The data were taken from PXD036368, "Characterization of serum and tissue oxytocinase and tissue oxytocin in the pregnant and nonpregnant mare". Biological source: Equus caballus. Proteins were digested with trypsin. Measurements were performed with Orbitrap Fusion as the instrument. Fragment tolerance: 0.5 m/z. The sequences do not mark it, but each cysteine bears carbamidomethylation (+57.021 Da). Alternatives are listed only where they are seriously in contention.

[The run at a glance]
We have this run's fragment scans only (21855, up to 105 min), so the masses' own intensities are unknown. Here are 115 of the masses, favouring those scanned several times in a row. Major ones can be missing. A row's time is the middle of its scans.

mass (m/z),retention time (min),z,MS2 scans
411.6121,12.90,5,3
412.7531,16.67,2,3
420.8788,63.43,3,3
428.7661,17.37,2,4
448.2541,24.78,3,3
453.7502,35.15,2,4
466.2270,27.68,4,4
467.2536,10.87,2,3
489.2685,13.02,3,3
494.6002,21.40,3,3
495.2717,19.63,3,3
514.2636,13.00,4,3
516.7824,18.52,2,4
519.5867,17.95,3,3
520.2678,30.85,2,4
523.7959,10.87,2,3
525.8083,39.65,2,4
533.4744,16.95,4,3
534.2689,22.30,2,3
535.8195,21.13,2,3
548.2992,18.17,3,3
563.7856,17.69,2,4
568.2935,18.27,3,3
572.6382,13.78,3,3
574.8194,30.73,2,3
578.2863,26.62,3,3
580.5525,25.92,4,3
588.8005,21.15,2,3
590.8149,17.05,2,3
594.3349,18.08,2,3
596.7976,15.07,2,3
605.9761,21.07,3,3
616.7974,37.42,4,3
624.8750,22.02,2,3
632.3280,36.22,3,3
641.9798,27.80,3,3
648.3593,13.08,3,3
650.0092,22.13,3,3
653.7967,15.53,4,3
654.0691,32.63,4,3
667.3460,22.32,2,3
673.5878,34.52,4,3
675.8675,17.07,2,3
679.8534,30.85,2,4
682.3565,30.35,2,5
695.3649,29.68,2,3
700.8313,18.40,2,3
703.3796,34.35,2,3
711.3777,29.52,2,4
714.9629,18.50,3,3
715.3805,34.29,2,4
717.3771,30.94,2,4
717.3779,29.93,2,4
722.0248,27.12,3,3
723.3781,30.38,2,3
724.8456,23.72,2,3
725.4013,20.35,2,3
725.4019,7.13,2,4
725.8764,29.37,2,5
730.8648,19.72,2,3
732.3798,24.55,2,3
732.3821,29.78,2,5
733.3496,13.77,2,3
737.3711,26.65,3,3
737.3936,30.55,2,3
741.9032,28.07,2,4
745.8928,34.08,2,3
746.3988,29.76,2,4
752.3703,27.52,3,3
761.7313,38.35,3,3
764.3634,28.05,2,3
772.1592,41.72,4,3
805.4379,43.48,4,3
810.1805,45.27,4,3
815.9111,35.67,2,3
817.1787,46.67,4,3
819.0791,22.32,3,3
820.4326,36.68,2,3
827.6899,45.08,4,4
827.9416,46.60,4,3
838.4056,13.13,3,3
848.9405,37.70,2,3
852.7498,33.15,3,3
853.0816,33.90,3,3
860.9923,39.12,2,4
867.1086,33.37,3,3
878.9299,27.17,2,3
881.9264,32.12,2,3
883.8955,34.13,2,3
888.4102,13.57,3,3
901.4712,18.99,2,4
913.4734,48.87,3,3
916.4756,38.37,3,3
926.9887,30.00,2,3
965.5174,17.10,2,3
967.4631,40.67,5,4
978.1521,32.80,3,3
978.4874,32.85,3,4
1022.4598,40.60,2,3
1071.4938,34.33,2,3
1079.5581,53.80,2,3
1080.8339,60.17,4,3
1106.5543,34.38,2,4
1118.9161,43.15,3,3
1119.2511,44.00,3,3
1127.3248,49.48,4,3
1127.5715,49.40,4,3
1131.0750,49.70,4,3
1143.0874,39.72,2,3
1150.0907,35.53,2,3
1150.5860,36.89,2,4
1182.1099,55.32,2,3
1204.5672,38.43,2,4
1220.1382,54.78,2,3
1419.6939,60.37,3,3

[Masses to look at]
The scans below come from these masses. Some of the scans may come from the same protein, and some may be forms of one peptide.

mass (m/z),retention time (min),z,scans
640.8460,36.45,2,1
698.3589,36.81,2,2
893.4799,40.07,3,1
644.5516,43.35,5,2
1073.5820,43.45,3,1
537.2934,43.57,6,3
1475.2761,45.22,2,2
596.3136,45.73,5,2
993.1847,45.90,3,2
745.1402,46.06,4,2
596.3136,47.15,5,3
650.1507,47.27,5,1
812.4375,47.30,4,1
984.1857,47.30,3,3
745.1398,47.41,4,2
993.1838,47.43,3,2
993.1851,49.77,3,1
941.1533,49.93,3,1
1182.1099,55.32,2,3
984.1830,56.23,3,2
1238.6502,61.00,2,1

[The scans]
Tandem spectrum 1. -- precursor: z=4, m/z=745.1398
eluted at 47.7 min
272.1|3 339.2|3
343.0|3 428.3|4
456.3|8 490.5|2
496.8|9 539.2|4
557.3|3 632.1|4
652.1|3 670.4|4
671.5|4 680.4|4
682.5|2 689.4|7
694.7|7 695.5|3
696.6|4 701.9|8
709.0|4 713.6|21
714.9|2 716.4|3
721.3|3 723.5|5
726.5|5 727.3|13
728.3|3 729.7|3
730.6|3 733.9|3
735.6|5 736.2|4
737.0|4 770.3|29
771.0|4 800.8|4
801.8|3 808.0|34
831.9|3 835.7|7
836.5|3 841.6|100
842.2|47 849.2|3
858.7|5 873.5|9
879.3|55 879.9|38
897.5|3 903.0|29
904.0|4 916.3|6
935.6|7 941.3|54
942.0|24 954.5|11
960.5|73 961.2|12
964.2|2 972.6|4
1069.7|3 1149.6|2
ID: VGDALTLAVGHLDDLPGALSNLS[Formyl]DLHAHK
Confidence in the match: 50%
Alternatives: VGDALTLAVGHLDDLPGALS[Formyl]NLSDLHAHK (confidence 30%); another sequence or form (confidence 20%)
Assigned peaks, assuming the first: 841.6 = y24^3 | 960.5 = y28^3 | 879.3 = y25^3 | 941.3 = y27^3 | 808.0 = y23^3 | 770.3 = y22^3 | 903.0 = y26^3 | 713.6 = y20^3 | 954.5 = y28-18^3 or y28-17^3 | 496.8 = y14^3 | 456.3 = b5 | 689.4 = b14^2 | 723.5 = b8-18 | 972.6 = y18^2 | 670.4 = b7 | 343.0 = b4 | 897.5 = b10 | 272.1 = b3 | 1069.7 = y20^2 | 557.3 = b6 | 1149.6 = y10

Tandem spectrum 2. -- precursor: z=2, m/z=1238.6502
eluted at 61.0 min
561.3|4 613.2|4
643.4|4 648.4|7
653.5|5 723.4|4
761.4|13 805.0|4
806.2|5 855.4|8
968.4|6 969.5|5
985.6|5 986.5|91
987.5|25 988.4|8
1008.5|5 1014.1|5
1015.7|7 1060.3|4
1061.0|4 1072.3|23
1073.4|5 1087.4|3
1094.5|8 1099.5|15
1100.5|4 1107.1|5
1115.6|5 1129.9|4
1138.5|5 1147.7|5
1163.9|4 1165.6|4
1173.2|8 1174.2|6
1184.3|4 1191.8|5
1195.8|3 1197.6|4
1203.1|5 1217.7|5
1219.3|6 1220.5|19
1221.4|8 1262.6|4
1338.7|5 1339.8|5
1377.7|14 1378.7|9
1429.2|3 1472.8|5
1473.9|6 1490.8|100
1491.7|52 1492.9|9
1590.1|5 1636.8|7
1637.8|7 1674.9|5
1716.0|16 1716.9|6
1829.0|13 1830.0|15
ID: VGDALTLAVGHLDDLPGALSNLSDL
Confidence in the match: 99%
Assigned peaks: 1490.8 = b15 | 986.5 = y10 | 1491.7 = b15 isotope | 987.5 = y10 isotope | 1072.3 = b22^2 | 1716.0 = b18 | 1830.0 = b19 isotope | 1099.5 = y11 | 1377.7 = b14 | 761.4 = y7 | 1829.0 = b19 | 1378.7 = b14 isotope | 1637.8 = y16 isotope | 648.4 = y6 | 1636.8 = y16 | 1716.9 = b18 isotope | 1147.7 = b12 | 1472.8 = b15-18 | 1262.6 = b13 | 1100.5 = y11 isotope | 1197.6 = y12-17 | 561.3 = y5 | 723.4 = b8-18

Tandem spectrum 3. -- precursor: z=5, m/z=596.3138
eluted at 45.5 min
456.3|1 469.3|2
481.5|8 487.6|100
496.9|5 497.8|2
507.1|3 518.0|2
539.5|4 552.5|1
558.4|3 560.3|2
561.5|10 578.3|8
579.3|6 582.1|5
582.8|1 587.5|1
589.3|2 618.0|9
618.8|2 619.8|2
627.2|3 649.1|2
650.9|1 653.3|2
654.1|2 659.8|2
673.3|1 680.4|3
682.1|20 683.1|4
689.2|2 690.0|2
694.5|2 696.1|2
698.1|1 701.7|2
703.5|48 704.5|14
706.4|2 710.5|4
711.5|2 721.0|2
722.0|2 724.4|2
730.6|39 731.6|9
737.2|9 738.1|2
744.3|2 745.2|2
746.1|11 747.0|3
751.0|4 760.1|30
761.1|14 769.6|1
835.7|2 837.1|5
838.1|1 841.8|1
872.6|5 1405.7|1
ID: VGDALT[Formyl]LAVGHLDDLPGALSNLSDLHAHK
Confidence in the match: 35%
Alternatives: another sequence or form (confidence 65%)
Assigned peaks: 487.6 = y14^3 | 703.5 = b14^2 | 730.6 = y14^2 | 760.1 = b15^2 | 682.1 = y13^2 | 561.5 = y10^2 | 618.0 = y11^2 | 737.2 = y21^3 | 872.6 = b18^2 | 837.1 = b17^2 | 751.0 = b15-18^2 | 680.4 = b7-18 | 653.3 = y12^2 | 518.0 = y9^2

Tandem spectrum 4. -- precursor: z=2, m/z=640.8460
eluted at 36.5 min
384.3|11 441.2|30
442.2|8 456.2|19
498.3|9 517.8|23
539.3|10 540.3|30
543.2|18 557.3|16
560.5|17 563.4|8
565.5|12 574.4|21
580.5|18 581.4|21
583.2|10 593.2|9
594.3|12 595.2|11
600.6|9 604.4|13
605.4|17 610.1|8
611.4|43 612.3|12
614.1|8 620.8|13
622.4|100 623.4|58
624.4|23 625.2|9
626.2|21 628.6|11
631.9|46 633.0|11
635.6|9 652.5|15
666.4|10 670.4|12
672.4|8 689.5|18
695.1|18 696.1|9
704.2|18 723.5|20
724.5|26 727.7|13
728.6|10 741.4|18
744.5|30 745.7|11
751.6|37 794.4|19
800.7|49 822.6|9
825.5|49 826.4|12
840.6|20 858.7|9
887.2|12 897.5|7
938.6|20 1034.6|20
ID: VGDALTLAVGHLD
Confidence in the match: 99%
Assigned peaks: 825.5 = y8 | 631.9 = precursor-18^2 | 611.4 = y6 | 540.3 = y5 | 441.2 = y4 | 724.5 = y7 | 1034.6 = b11 | 723.5 = b8-18 | 938.6 = y9 | 840.6 = b9 | 456.2 = b5 | 741.4 = b8 | 557.3 = b6 | 652.5 = b7-18 | 670.4 = b7 | 612.3 = y6 isotope | 826.4 = y8 isotope | 384.3 = y3 | 539.3 = b6-18 | 822.6 = b9-18 | 442.2 = y4 isotope | 897.5 = b10

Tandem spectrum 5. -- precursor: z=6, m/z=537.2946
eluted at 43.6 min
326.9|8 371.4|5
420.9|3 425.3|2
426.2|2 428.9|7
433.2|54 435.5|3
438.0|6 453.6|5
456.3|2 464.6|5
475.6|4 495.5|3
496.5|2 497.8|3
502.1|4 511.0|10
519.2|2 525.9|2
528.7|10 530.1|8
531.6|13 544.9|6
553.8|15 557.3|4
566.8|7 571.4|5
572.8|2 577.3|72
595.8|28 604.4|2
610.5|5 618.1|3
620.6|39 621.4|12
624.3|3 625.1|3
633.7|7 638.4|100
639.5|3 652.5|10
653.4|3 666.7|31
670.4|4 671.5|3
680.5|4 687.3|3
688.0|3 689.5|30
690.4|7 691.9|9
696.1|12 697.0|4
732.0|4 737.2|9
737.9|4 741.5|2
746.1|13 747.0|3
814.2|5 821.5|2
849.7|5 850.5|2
Against scan 4, this peptide measures about 1938.05 Da heavier. Recurring here: that scan's b5, b6, b7 and b8.
ID: VGDALTLAVGHLDDLPGALSNLSDLHAHKLR
Confidence in the match: 99%
Assigned peaks: 577.3 = y16^3 | 689.5 = b14^2 | 595.8 = y10^2 | 746.1 = b15^2 | 696.1 = y12^2 | 652.5 = y11^2 or b7-18 | 737.2 = b15-18^2 | 557.3 = b6 | 670.4 = b7 | 624.3 = y5 | 456.3 = b5 | 741.5 = b8

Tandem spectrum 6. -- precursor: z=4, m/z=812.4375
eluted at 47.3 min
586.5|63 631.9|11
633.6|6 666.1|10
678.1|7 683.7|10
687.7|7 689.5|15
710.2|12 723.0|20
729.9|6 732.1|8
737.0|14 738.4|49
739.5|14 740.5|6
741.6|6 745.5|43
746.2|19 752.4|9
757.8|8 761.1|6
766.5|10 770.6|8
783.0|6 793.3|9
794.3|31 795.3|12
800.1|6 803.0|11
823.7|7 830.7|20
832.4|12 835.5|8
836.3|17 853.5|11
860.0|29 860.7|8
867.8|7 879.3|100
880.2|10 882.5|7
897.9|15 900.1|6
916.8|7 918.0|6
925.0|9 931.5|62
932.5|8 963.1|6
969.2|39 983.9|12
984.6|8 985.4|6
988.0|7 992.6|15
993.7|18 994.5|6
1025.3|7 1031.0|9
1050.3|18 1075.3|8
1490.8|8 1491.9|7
ID: VGDALTLAVGHLDDLPGALSNLS[Formyl]DLHAHKLR
Confidence in the match: 45%
Alternatives: VGDALTLAVGHLDDLPGALS[Formyl]NLSDLHAHKLR (confidence 25%); VGDALTLAVGHLDDLPGALSNLSDLHAHK[Formyl]LR (confidence 15%); another sequence or form (confidence 15%)
Assigned peaks, assuming the first: 879.3 = y16^2 | 586.5 = y16^3 | 931.5 = y26^3 | 738.4 = y20^3 | 969.2 = y27^3 | 794.3 = b16^2 | 860.0 = y24^3 | 830.7 = y15^2 | 746.2 = b15^2 | 1050.3 = y30^3 or y19^2 | 836.3 = y23^3 | 689.5 = b14^2 | 737.0 = b15-18^2 | 710.2 = y12^2 | 631.9 = b13^2 | 766.5 = y13^2 | 1031.0 = y29^3 | 1490.8 = b15 | 1491.9 = b15 isotope | 741.6 = b8

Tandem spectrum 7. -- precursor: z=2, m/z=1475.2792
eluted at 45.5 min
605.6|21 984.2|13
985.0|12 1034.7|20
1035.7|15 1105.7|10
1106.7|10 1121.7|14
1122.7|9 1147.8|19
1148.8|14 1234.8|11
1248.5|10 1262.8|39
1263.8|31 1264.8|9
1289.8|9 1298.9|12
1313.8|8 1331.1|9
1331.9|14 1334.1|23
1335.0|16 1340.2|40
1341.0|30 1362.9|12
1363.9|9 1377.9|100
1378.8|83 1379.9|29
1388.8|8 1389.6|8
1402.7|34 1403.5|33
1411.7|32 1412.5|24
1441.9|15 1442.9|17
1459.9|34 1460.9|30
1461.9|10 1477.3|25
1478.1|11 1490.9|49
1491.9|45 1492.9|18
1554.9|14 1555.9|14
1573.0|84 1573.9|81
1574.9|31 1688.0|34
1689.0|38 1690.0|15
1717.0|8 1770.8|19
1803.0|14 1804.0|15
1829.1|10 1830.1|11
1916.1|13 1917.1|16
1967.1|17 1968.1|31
Compared with scan 2, the neutral mass is about 473.26 Da heavier. The peaks in common include that scan's b12, b13, b14, b15 and b19. Moved by the same mass: that scan's y6 to 1121.7 (y10 here), y7 to 1234.8 (y11 here), y10 to 1459.9 (y14 here), y11 to 1573.0 (y15 here).
ID: VGDALTLAVGHLDDLPGALSNLSDLHAHK
Confidence in the match: 90%
Assigned peaks: 1377.9 = b14 | 1573.0 = y15 | 1378.8 = b14 isotope | 1573.9 = y15 isotope | 1490.9 = b15 | 1491.9 = b15 isotope | 1340.2 = y26^2 | 1262.8 = b13 | 1689.0 = y16 isotope | 1459.9 = y14 | 1688.0 = y16 | 1263.8 = b13 isotope | 1460.9 = y14 isotope | 605.6 = y5 | 1034.7 = y9 or b11 | 1147.8 = b12 | 1442.9 = y14-17 | 1441.9 = y14-18 | 1804.0 = y17 isotope | 1148.8 = b12 isotope | 1121.7 = y10 | 1554.9 = y15-18 | 1803.0 = y17 | 1916.1 = y18 or b20 | 1362.9 = y13 | 1830.1 = b19 isotope | 1234.8 = y11 | 1829.1 = b19 | 1363.9 = y13 isotope | 1122.7 = y10 isotope

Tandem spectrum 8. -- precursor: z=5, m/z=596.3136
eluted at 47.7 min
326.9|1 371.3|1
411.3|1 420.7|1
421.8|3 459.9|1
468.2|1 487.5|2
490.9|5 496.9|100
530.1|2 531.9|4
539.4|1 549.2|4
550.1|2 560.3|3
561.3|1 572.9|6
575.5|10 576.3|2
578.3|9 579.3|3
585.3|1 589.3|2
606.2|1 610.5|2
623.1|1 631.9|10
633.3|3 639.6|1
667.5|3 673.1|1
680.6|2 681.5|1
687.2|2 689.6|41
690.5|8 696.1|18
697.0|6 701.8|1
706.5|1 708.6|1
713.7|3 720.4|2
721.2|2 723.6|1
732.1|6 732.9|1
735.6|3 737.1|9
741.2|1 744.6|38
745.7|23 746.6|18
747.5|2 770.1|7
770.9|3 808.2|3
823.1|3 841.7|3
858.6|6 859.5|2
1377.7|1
Compared with scan 5, the neutral mass is about 241.19 Da lighter. Shared peaks include scan 5's b14^2. Moved by the same mass, divided by the ion's charge: that scan's y12^2 to 575.5 (y10^2 here), y16^3 to 496.9 (y14^3 here).
ID: VGDALTLAVGHLDDLPGALSNLS[Formyl]DLHAHK
Confidence in the match: 50%
Alternatives: VGDALTLAVGHLDDLPGALS[Formyl]NLSDLHAHK (confidence 25%); another sequence or form (confidence 25%)
Assigned peaks, assuming the first: 496.9 = y14^3 | 689.6 = b14^2 | 744.6 = y14^2 | 696.1 = y13^2 | 631.9 = b13^2 or y11^2 | 575.5 = y10^2 | 737.1 = b15-18^2 | 770.1 = y22^3 | 572.9 = y16^3 | 531.9 = y9^2 | 841.7 = y24^3 | 823.1 = b17^2 | 667.5 = y12^2 | 735.6 = y14-18^2 | 680.6 = b14-18^2

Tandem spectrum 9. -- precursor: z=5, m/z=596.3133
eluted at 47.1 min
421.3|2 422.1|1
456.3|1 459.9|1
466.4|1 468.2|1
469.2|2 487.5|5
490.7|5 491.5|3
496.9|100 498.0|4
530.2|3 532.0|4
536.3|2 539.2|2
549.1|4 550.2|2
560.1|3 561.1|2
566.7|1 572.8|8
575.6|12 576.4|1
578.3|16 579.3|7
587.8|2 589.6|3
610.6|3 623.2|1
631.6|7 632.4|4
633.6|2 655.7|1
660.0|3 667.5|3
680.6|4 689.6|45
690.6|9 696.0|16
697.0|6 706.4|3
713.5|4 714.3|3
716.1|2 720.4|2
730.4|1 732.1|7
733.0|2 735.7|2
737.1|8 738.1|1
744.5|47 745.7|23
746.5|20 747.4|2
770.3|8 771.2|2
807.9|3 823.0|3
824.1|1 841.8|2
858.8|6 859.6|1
ID: VGDALTLAVGHLDDLPGALSNLS[Formyl]DLHAHK
Confidence in the match: 35%
Alternatives: VGDALTLAVGHLDDLPGALS[Formyl]NLSDLHAHK (confidence 25%); VGDALTLAVGHLDDLPGALSNLSDLHAHK[Formyl] (confidence 25%); another sequence or form (confidence 15%)
Assigned peaks, assuming the first: 496.9 = y14^3 | 744.5 = y14^2 | 689.6 = b14^2 | 696.0 = y13^2 | 575.6 = y10^2 | 737.1 = b15-18^2 | 770.3 = y22^3

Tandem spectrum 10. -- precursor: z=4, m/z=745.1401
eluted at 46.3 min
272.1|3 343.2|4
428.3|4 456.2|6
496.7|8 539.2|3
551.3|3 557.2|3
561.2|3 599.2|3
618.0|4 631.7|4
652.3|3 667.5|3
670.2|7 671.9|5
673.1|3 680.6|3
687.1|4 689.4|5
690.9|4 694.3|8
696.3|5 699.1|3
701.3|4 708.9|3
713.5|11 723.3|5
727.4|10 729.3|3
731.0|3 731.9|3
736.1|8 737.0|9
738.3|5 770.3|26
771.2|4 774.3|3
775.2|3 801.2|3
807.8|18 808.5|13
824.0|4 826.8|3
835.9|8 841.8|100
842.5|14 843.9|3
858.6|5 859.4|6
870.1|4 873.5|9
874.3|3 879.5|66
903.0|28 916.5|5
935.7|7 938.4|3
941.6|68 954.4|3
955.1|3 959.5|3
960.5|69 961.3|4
ID: VGDALTLAVGHLDDLPGALS[Formyl]NLSDLHAHK
Confidence in the match: 35%
Alternatives: VGDALTLAVGHLDDLPGALSNLS[Formyl]DLHAHK (confidence 25%); another sequence or form (confidence 40%)
Assigned peaks, assuming the first: 841.8 = y24^3 | 960.5 = y28^3 | 941.6 = y27^3 | 879.5 = y25^3 or b10-18 | 903.0 = y26^3 | 770.3 = y22^3 | 807.8 = y23^3 | 713.5 = y20^3 | 737.0 = b15-18^2 | 496.7 = y14^3 | 456.2 = b5 | 343.2 = b4 | 557.2 = b6 | 272.1 = b3

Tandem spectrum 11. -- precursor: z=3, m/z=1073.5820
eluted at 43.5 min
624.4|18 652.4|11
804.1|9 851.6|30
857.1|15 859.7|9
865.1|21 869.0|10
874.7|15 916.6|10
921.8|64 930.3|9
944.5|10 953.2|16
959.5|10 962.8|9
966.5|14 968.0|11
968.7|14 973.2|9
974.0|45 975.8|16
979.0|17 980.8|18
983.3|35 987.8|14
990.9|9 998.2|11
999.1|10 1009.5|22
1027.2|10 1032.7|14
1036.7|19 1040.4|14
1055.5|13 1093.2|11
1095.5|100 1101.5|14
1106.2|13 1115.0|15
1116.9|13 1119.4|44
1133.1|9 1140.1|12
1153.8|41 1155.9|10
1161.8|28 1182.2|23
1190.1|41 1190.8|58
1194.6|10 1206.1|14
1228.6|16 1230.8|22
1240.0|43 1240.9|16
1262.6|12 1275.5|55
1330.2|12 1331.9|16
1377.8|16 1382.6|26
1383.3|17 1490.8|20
Compared with scan 7, the neutral mass is about 269.18 Da heavier. Recurring here: that scan's b13, b14 and b15. Shifted by that mass: scan 7's y5 to 874.7 (y7 here).
ID: VGDALTLAVGHLDDLPGALSNLSDLHAHKLR
Confidence in the match: 90%
Assigned peaks: 921.8 = y17^2 | 1275.5 = y24^2 | 1240.0 = y23^2 | 1190.1 = y22^2 | 983.3 = y28^3 | 1161.8 = y21^2 | 1382.6 = y26^2 | 865.1 = y16^2 | 1490.8 = b15 | 1036.7 = y19^2 | 624.4 = y5 | 979.0 = y18^2 | 1377.8 = b14 | 1331.9 = y25^2 | 874.7 = y7 | 1262.6 = b13 | 1093.2 = y20^2 | 652.4 = b7-18 or y11^2

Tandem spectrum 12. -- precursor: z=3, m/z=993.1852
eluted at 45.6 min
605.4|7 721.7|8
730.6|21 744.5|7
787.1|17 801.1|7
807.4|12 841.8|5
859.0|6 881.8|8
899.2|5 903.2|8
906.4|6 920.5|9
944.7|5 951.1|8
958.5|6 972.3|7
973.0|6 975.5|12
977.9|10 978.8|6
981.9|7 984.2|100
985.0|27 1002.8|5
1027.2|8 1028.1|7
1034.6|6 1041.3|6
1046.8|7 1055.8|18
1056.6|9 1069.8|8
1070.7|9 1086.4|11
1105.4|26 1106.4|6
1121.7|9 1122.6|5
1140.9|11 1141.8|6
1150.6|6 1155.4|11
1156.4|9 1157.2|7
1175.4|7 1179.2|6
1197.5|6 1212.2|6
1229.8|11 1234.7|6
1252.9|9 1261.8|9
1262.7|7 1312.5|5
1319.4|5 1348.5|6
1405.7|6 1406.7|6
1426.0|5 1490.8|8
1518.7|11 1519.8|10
Compared with scan 7, this peptide measures about 27.99 Da heavier. Shared peaks include that scan's y5, y10 and y11. Moved by the same mass: that scan's b14 to 1405.7, b15 to 1518.7.
ID: VGDALT[Formyl]LAVGHLDDLPGALSNLSDLHAHK
Confidence in the match: 85%
Alternatives: another sequence or form (confidence 15%)
Assigned peaks: 1105.4 = y21^2 | 730.6 = y14^2 | 1055.8 = y20^2 | 787.1 = y15^2 | 807.4 = y7 | 1086.4 = b22^2 | 1140.9 = y22^2 | 1518.7 = b15 | 1519.8 = b15 isotope | 1261.8 = y24^2 | 920.5 = y8 | 1121.7 = y10 | 1027.2 = y19^2 | 605.4 = y5 | 958.5 = y18^2 | 1405.7 = b14 | 1234.7 = y11 | 1034.6 = y9 | 1406.7 = b14 isotope | 1122.6 = y10 isotope | 1312.5 = b26^2

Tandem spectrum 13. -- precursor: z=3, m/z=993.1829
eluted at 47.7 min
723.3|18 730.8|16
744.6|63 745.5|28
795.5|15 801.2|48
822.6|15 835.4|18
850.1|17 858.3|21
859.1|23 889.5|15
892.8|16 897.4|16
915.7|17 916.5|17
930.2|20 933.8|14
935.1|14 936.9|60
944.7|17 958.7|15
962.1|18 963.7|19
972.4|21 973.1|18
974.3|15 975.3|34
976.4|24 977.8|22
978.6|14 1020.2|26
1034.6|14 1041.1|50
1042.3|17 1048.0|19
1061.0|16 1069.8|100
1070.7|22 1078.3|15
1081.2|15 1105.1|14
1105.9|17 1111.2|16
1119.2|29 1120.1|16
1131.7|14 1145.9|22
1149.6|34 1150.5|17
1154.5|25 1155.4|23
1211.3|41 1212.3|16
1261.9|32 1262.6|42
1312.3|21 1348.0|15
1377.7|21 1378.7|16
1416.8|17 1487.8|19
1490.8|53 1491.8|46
ID: none found

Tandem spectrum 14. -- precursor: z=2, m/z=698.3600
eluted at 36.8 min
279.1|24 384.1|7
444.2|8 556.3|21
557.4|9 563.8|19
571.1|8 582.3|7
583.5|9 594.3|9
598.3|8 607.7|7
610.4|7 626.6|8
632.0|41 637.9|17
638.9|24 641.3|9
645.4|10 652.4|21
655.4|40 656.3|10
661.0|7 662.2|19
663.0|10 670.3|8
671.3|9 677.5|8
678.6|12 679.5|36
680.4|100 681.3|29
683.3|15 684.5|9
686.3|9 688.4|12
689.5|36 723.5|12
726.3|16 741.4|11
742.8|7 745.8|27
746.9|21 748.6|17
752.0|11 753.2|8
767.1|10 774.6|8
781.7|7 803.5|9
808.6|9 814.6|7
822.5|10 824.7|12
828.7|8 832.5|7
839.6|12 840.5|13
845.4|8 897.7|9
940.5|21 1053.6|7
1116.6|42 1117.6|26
Relative to scan 4, this peptide measures about 115.03 Da heavier. The peaks in common include scan 4's b7, b8 and b9. Moved by the same mass: scan 4's y4 to 556.3 (y5 here), y5 to 655.4 (y6 here), y6 to 726.3 (y7 here), y7 to 839.6 (y8 here), y8 to 940.5 (y9 here).
ID: VGDALTLAVGHLDD
Confidence in the match: 99%
Assigned peaks: 632.0 = b13^2 | 655.4 = y6 | 689.5 = precursor-18^2 | 556.3 = y5 | 940.5 = y9 | 652.4 = b7-18 | 726.3 = y7 | 840.5 = b9 | 723.5 = b8-18 | 839.6 = y8 | 741.4 = b8 | 822.5 = b9-18 | 656.3 = y6 isotope | 670.3 = b7 | 1053.6 = y10

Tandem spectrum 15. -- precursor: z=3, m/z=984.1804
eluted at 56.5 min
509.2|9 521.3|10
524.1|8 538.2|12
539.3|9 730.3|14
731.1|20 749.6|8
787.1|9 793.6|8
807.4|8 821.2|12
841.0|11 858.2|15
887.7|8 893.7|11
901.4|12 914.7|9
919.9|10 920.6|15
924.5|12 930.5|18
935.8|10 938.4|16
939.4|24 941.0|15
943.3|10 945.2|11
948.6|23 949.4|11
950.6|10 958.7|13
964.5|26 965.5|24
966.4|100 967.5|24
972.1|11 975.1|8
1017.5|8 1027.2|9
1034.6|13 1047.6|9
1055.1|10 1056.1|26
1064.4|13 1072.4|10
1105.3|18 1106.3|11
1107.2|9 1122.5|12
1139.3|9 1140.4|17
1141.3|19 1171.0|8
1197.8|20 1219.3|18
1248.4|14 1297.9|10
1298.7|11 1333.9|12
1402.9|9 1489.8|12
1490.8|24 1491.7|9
Against scan 12, the neutral mass is about 27.01 Da lighter. Recurring here: scan 12's y7, y8, y20^2 and y22^2. Shifted by that mass, divided by the ion's charge: that scan's b22^2 to 1072.4, b26^2 to 1298.7, y24^2 to 1248.4.
ID: VGDALTLAVGHLDDLPGALSN[Deamidated]LSDLHAHK
Confidence in the match: 95%
Assigned peaks: 1056.1 = y20^2 | 1490.8 = b15 | 1197.8 = y23^2 | 731.1 = y14^2 | 1141.3 = y22^2 | 920.6 = y8 | 1248.4 = y24^2 | 958.7 = b20^2 | 1034.6 = b11 | 1122.5 = y10 | 1298.7 = b26^2 | 1072.4 = b22^2 | 1402.9 = b28^2 | 1491.7 = b15 isotope | 807.4 = y7

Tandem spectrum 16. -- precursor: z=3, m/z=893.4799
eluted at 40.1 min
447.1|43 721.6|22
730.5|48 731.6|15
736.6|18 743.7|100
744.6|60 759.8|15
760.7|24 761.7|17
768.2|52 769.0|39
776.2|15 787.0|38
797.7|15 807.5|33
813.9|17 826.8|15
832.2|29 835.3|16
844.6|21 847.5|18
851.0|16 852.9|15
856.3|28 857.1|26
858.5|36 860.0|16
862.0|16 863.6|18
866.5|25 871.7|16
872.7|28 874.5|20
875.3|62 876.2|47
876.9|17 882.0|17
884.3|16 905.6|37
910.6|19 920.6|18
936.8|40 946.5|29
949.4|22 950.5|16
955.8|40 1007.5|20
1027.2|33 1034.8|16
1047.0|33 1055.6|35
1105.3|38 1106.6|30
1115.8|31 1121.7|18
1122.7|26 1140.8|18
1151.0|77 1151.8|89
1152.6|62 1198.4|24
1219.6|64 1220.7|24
Compared with scan 7, this peptide measures about 271.13 Da lighter. Recurring here: that scan's y10. Shifted by that mass: scan 7's b14 to 1106.6 (b11 here), b15 to 1219.6 (b12 here).
ID: ALTLAVGHLDDLPGALSNLSDLHAHK
Confidence in the match: 99%
Assigned peaks: 1219.6 = b12 | 730.5 = y14^2 | 936.8 = b19^2 | 1105.3 = y21^2 | 787.0 = y15^2 | 858.5 = b9-18 | 1055.6 = y20^2 | 1027.2 = y19^2 | 807.5 = y7 | 1106.6 = b11 | 832.2 = y24^3 | 1198.4 = b24^2 | 1220.7 = b12 isotope | 844.6 = y16^2 | 920.6 = y8 | 1121.7 = y10 | 1140.8 = y22^2

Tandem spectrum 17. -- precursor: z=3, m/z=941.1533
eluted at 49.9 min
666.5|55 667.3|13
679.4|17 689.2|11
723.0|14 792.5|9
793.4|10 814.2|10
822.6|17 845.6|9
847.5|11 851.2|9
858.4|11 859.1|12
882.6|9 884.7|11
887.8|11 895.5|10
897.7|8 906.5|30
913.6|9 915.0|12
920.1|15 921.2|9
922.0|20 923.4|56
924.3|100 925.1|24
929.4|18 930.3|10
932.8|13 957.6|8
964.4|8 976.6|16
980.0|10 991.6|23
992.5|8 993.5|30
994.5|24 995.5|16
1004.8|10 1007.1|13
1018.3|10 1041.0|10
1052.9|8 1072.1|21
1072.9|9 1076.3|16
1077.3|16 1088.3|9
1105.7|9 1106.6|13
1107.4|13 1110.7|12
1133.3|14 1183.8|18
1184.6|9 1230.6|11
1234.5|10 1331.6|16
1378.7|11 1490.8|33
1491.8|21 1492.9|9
Relative to scan 7, the neutral mass is about 128.11 Da lighter. Recurring here: scan 7's b15. Shifted by that mass: scan 7's y10 to 993.5 (y9 here), y11 to 1106.6 (y10 here), y13 to 1234.5 (y12 here), y14 to 1331.6 (y13 here).
ID: VGDALTLAVGHLDDLPGALSNLSDLHAH
Confidence in the match: 99%
Assigned peaks: 666.5 = y13^2 | 1490.8 = b15 | 993.5 = y9 | 906.5 = y8 | 994.5 = y9 isotope | 991.6 = y19^2 | 1491.8 = b15 isotope | 1072.1 = b22^2 | 1183.8 = y23^2 | 679.4 = y6 | 1331.6 = y13 | 1133.3 = y22^2 | 723.0 = y14^2 | 1106.6 = y10 | 915.0 = b19^2 | 858.4 = b18^2 | 1234.5 = y12 | 1041.0 = y20^2 | 792.5 = y7

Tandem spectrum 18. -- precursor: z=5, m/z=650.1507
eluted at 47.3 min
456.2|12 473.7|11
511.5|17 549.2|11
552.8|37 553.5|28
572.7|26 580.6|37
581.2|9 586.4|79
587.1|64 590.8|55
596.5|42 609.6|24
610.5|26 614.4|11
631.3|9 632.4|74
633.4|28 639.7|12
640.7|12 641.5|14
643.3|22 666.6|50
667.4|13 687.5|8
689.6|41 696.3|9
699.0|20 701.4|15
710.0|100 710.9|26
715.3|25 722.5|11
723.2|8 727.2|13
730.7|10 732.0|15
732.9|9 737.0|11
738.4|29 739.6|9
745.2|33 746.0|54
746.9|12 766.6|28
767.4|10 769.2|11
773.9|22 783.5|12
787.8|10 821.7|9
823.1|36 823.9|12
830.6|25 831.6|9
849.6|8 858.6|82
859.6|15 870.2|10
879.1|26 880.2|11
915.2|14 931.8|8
ID: VGDALTLAVGHLDDLPGALSNLS[Formyl]DLHAHKLR
Confidence in the match: 25%
Alternatives: VGDALTLAVGHLDDLPGALSNLSDLHAHK[Formyl]LR (confidence 10%); another sequence or form (confidence 65%)
Assigned peaks, assuming the first: 710.0 = y12^2 | 858.6 = b18^2 | 586.4 = y16^3 | 746.0 = b15^2 | 666.6 = y11^2 | 689.6 = b14^2 | 552.8 = y9^2 | 823.1 = b17^2 | 553.5 = y4 | 879.1 = y16^2 | 830.6 = y15^2 | 915.2 = b19^2 | 456.2 = b5 | 723.2 = b8-18

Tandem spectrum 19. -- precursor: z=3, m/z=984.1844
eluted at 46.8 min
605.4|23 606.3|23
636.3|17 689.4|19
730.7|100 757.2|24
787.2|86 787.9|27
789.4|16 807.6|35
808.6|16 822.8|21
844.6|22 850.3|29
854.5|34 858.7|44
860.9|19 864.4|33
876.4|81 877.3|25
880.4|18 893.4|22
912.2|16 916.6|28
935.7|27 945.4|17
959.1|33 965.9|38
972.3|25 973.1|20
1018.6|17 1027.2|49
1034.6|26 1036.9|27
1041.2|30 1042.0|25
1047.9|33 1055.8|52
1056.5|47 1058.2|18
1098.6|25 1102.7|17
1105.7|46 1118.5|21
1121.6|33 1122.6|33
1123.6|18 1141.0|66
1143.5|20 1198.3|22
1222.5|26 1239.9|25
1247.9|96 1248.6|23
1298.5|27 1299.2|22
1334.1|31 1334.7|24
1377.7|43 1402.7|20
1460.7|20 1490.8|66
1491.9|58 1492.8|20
The same precursor as scan 15, but 10 min earlier. The peaks in common include scan 15's b15, b26^2, b28^2, y7, y14^2, y20^2, y22^2 and y24^2.
ID: VGDALTLAVGHLDDLPGALSN[Deamidated]LSDLHAHK
Confidence in the match: 85%
Alternatives: another sequence or form (confidence 15%)
Assigned peaks: 730.7 = y14^2 | 787.2 = y15^2 | 1490.8 = b15 | 1141.0 = y22^2 | 1491.9 = b15 isotope | 1055.8 = y20^2 | 1105.7 = y21^2 | 858.7 = b18^2 | 1377.7 = b14 | 807.6 = y7 | 959.1 = y18^2 | 1334.1 = b27^2 | 935.7 = b28^3 | 1034.6 = b11 | 605.4 = y5 | 1248.6 = y24^2 | 1299.2 = b26^2 | 822.8 = b17^2 | 1402.7 = b28^2 | 1460.7 = y14 | 689.4 = b14^2 | 1018.6 = y19-18^2 or y9-17 | 808.6 = y7 isotope | 789.4 = y7-18

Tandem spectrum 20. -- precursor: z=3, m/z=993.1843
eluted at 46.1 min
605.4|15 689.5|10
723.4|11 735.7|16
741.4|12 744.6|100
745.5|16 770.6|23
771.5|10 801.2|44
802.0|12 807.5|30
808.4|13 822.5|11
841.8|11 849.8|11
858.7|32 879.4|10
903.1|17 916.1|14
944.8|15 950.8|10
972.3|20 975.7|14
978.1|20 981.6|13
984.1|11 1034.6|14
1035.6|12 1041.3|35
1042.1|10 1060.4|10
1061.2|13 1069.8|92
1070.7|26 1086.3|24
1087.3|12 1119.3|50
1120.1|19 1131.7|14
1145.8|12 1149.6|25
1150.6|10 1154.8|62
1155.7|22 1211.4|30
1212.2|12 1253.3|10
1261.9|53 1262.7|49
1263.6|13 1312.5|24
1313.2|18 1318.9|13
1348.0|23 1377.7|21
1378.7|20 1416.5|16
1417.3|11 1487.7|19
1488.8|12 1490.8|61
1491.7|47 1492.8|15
Same precursor as scan 12. A modification may sit on another residue here, which would move the fragments between the two sites. Recurring here: that scan's b22^2, b26^2, y5, y7 and y24^2.
ID: VGDALTLAVGHLDDLPGALS[Formyl]NLSDLHAHK
Confidence in the match: 80%
Alternatives: VGDALTLAVGHLDDLPGALSNLS[Formyl]DLHAHK (confidence 5%); another sequence or form (confidence 15%)
Assigned peaks, assuming the first: 744.6 = y14^2 | 1069.8 = y20^2 | 1154.8 = y22^2 | 1490.8 = b15 | 1261.9 = y24^2 | 1119.3 = y21^2 | 1262.7 = y11 or b13 | 1491.7 = b15 isotope | 801.2 = y15^2 | 1041.3 = y19^2 | 858.7 = b18^2 or y16^2 | 1211.4 = y23^2 | 807.5 = y7 | 1149.6 = y10 | 1312.5 = b26^2 | 1086.3 = b22^2 | 1348.0 = b27^2 | 1377.7 = b14 | 1378.7 = b14 isotope | 1487.7 = y14 | 1416.5 = b28^2 | 605.4 = y5 | 916.1 = y17^2 | 1034.6 = b11 or y9 | 808.4 = y7 isotope | 741.4 = b8 | 1488.8 = y14 isotope | 723.4 = b8-18 | 822.5 = b9-18 | 841.8 = y24^3 | 879.4 = y25^3 or b10-18 | 689.5 = b14^2 | 1150.6 = y10 isotope

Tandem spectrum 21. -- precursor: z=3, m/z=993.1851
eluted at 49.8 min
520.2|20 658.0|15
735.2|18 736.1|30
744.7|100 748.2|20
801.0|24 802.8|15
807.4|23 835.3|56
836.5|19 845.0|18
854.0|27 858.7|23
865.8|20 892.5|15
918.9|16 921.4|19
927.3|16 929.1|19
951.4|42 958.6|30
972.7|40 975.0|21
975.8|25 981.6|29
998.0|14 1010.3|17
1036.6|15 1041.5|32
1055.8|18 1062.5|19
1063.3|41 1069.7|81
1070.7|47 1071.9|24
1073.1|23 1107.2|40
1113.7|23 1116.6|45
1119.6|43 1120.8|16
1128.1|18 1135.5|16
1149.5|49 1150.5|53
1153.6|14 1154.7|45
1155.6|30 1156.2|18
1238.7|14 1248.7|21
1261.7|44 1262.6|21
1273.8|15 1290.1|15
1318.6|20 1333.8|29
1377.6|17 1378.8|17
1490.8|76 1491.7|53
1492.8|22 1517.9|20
ID: unassigned

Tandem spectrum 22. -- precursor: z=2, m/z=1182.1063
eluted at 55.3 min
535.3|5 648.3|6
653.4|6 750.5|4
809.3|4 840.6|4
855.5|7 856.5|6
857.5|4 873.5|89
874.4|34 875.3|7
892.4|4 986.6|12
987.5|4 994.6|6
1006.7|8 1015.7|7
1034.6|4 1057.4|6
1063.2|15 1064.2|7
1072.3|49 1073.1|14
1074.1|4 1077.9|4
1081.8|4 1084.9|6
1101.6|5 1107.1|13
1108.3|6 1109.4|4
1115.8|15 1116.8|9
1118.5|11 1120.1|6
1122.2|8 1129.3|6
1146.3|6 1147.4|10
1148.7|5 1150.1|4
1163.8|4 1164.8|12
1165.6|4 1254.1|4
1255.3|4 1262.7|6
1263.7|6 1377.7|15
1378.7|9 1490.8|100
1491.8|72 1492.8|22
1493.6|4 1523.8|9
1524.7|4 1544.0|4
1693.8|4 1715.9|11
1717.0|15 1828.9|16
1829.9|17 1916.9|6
Against scan 2, this peptide measures about 113.09 Da lighter. The peaks in common include scan 2's b13, b14, b15, b18, b19 and b22^2. Shifted by that mass: that scan's b12 to 1034.6 (b11 here), y6 to 535.3 (y5 here), y7 to 648.3 (y6 here), y10 to 873.5 (y9 here), y11 to 986.6 (y10 here).
ID: VGDALTLAVGHLDDLPGALSNLSD
Confidence in the match: 99%
Assigned peaks: 1490.8 = b15 | 873.5 = y9 | 1491.8 = b15 isotope | 1072.3 = b22^2 | 874.4 = y9 isotope | 1829.9 = b19 isotope | 1828.9 = b19 | 1377.7 = b14 | 1063.2 = b22-18^2 | 1115.8 = b23^2 | 986.6 = y10 | 1715.9 = b18 | 1523.8 = y15 | 1378.7 = b14 isotope | 1006.7 = b21-18^2 or a11 | 855.5 = y9-18 | 653.4 = b7-17 | 648.3 = y6 | 1262.7 = b13 | 535.3 = y5 | 1101.6 = y11 | 987.5 = y10 isotope | 1693.8 = y17 | 1034.6 = b11 | 1524.7 = y15 isotope | 840.6 = b9

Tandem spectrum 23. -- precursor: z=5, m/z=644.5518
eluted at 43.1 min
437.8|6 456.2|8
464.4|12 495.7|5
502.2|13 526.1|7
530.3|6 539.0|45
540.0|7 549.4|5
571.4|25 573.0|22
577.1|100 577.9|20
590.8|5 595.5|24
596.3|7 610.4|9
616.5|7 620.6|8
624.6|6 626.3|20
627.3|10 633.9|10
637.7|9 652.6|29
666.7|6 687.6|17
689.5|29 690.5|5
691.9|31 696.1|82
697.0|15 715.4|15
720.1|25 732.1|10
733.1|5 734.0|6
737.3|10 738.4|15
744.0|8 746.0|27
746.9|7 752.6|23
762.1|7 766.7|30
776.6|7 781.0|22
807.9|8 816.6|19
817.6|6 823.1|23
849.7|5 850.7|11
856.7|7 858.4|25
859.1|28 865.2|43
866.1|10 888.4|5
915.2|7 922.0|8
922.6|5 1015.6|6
Same neutral mass as scan 5, at another charge and at about the same time. Recurring here: that scan's b5, b14^2, b15^2, y10^2, y12^2 and y16^3.
ID: VGDALTLAVGHLDDLPGALSNLSDLHAHKLR
Confidence in the match: 99%
Assigned peaks: 577.1 = y16^3 | 696.1 = y12^2 | 865.2 = y16^2 | 689.5 = b14^2 | 652.6 = y11^2 or b7-18 | 746.0 = b15^2 | 858.4 = b18^2 | 595.5 = y10^2 | 752.6 = y13^2 | 823.1 = b17^2 | 816.6 = y15^2 | 850.7 = y24^3 | 922.0 = y17^2 or y26^3 | 456.2 = b5 | 915.2 = b19^2

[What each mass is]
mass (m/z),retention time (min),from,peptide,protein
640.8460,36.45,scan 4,VGDALTLAVGHLD,HBA (or a close relative)
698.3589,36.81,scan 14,VGDALTLAVGHLDD,HBA (or a close relative)
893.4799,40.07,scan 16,ALTLAVGHLDDLPGALSNLSDLHAHK,HBA (or a close relative)
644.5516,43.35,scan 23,VGDALTLAVGHLDDLPGALSNLSDLHAHKLR,HBA (or a close relative)
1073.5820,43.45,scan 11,VGDALTLAVGHLDDLPGALSNLSDLHAHKLR,HBA (or a close relative)
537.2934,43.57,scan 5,VGDALTLAVGHLDDLPGALSNLSDLHAHKLR,HBA (or a close relative)
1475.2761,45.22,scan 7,VGDALTLAVGHLDDLPGALSNLSDLHAHK,HBA (or a close relative)
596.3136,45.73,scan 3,VGDALT[Formyl]LAVGHLDDLPGALSNLSDLHAHK (only a guess),"HBA (or a close relative), if the peptide is right"
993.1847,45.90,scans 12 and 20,VGDALT[Formyl]LAVGHLDDLPGALSNLSDLHAHK,HBA (or a close relative)
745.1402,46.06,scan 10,VGDALTLAVGHLDDLPGALS[Formyl]NLSDLHAHK (only a guess),"HBA (or a close relative), if the peptide is right"
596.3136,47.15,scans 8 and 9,VGDALTLAVGHLDDLPGALSNLS[Formyl]DLHAHK (uncertain),"HBA (or a close relative), if the peptide is right"
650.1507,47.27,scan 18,VGDALTLAVGHLDDLPGALSNLS[Formyl]DLHAHKLR (only a guess),"HBA (or a close relative), if the peptide is right"
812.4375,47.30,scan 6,VGDALTLAVGHLDDLPGALSNLS[Formyl]DLHAHKLR (site uncertain),HBA (or a close relative)
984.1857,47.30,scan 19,VGDALTLAVGHLDDLPGALSN[Deamidated]LSDLHAHK,HBA (or a close relative)
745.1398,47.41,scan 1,VGDALTLAVGHLDDLPGALSNLS[Formyl]DLHAHK (uncertain),"HBA (or a close relative), if the peptide is right"
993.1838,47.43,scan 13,unknown,-
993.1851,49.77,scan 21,unknown,-
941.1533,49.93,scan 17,VGDALTLAVGHLDDLPGALSNLSDLHAH,HBA (or a close relative)
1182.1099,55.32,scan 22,VGDALTLAVGHLDDLPGALSNLSD,HBA (or a close relative)
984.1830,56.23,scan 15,VGDALTLAVGHLDDLPGALSN[Deamidated]LSDLHAHK,HBA (or a close relative)
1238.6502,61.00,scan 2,VGDALTLAVGHLDDLPGALSNLSDL,HBA (or a close relative)

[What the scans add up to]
- Scans 2, 4, 5, 6, 7, 9, 11, 12, 14, 15, 16, 17, 19, 20, 22 and 23: 8 peptides of Hemoglobin subunit alpha (HBA, P01958). These scans cover residues 63-93 of its 142 residues. Scans 1, 3, 8, 10 and 18 may belong here too.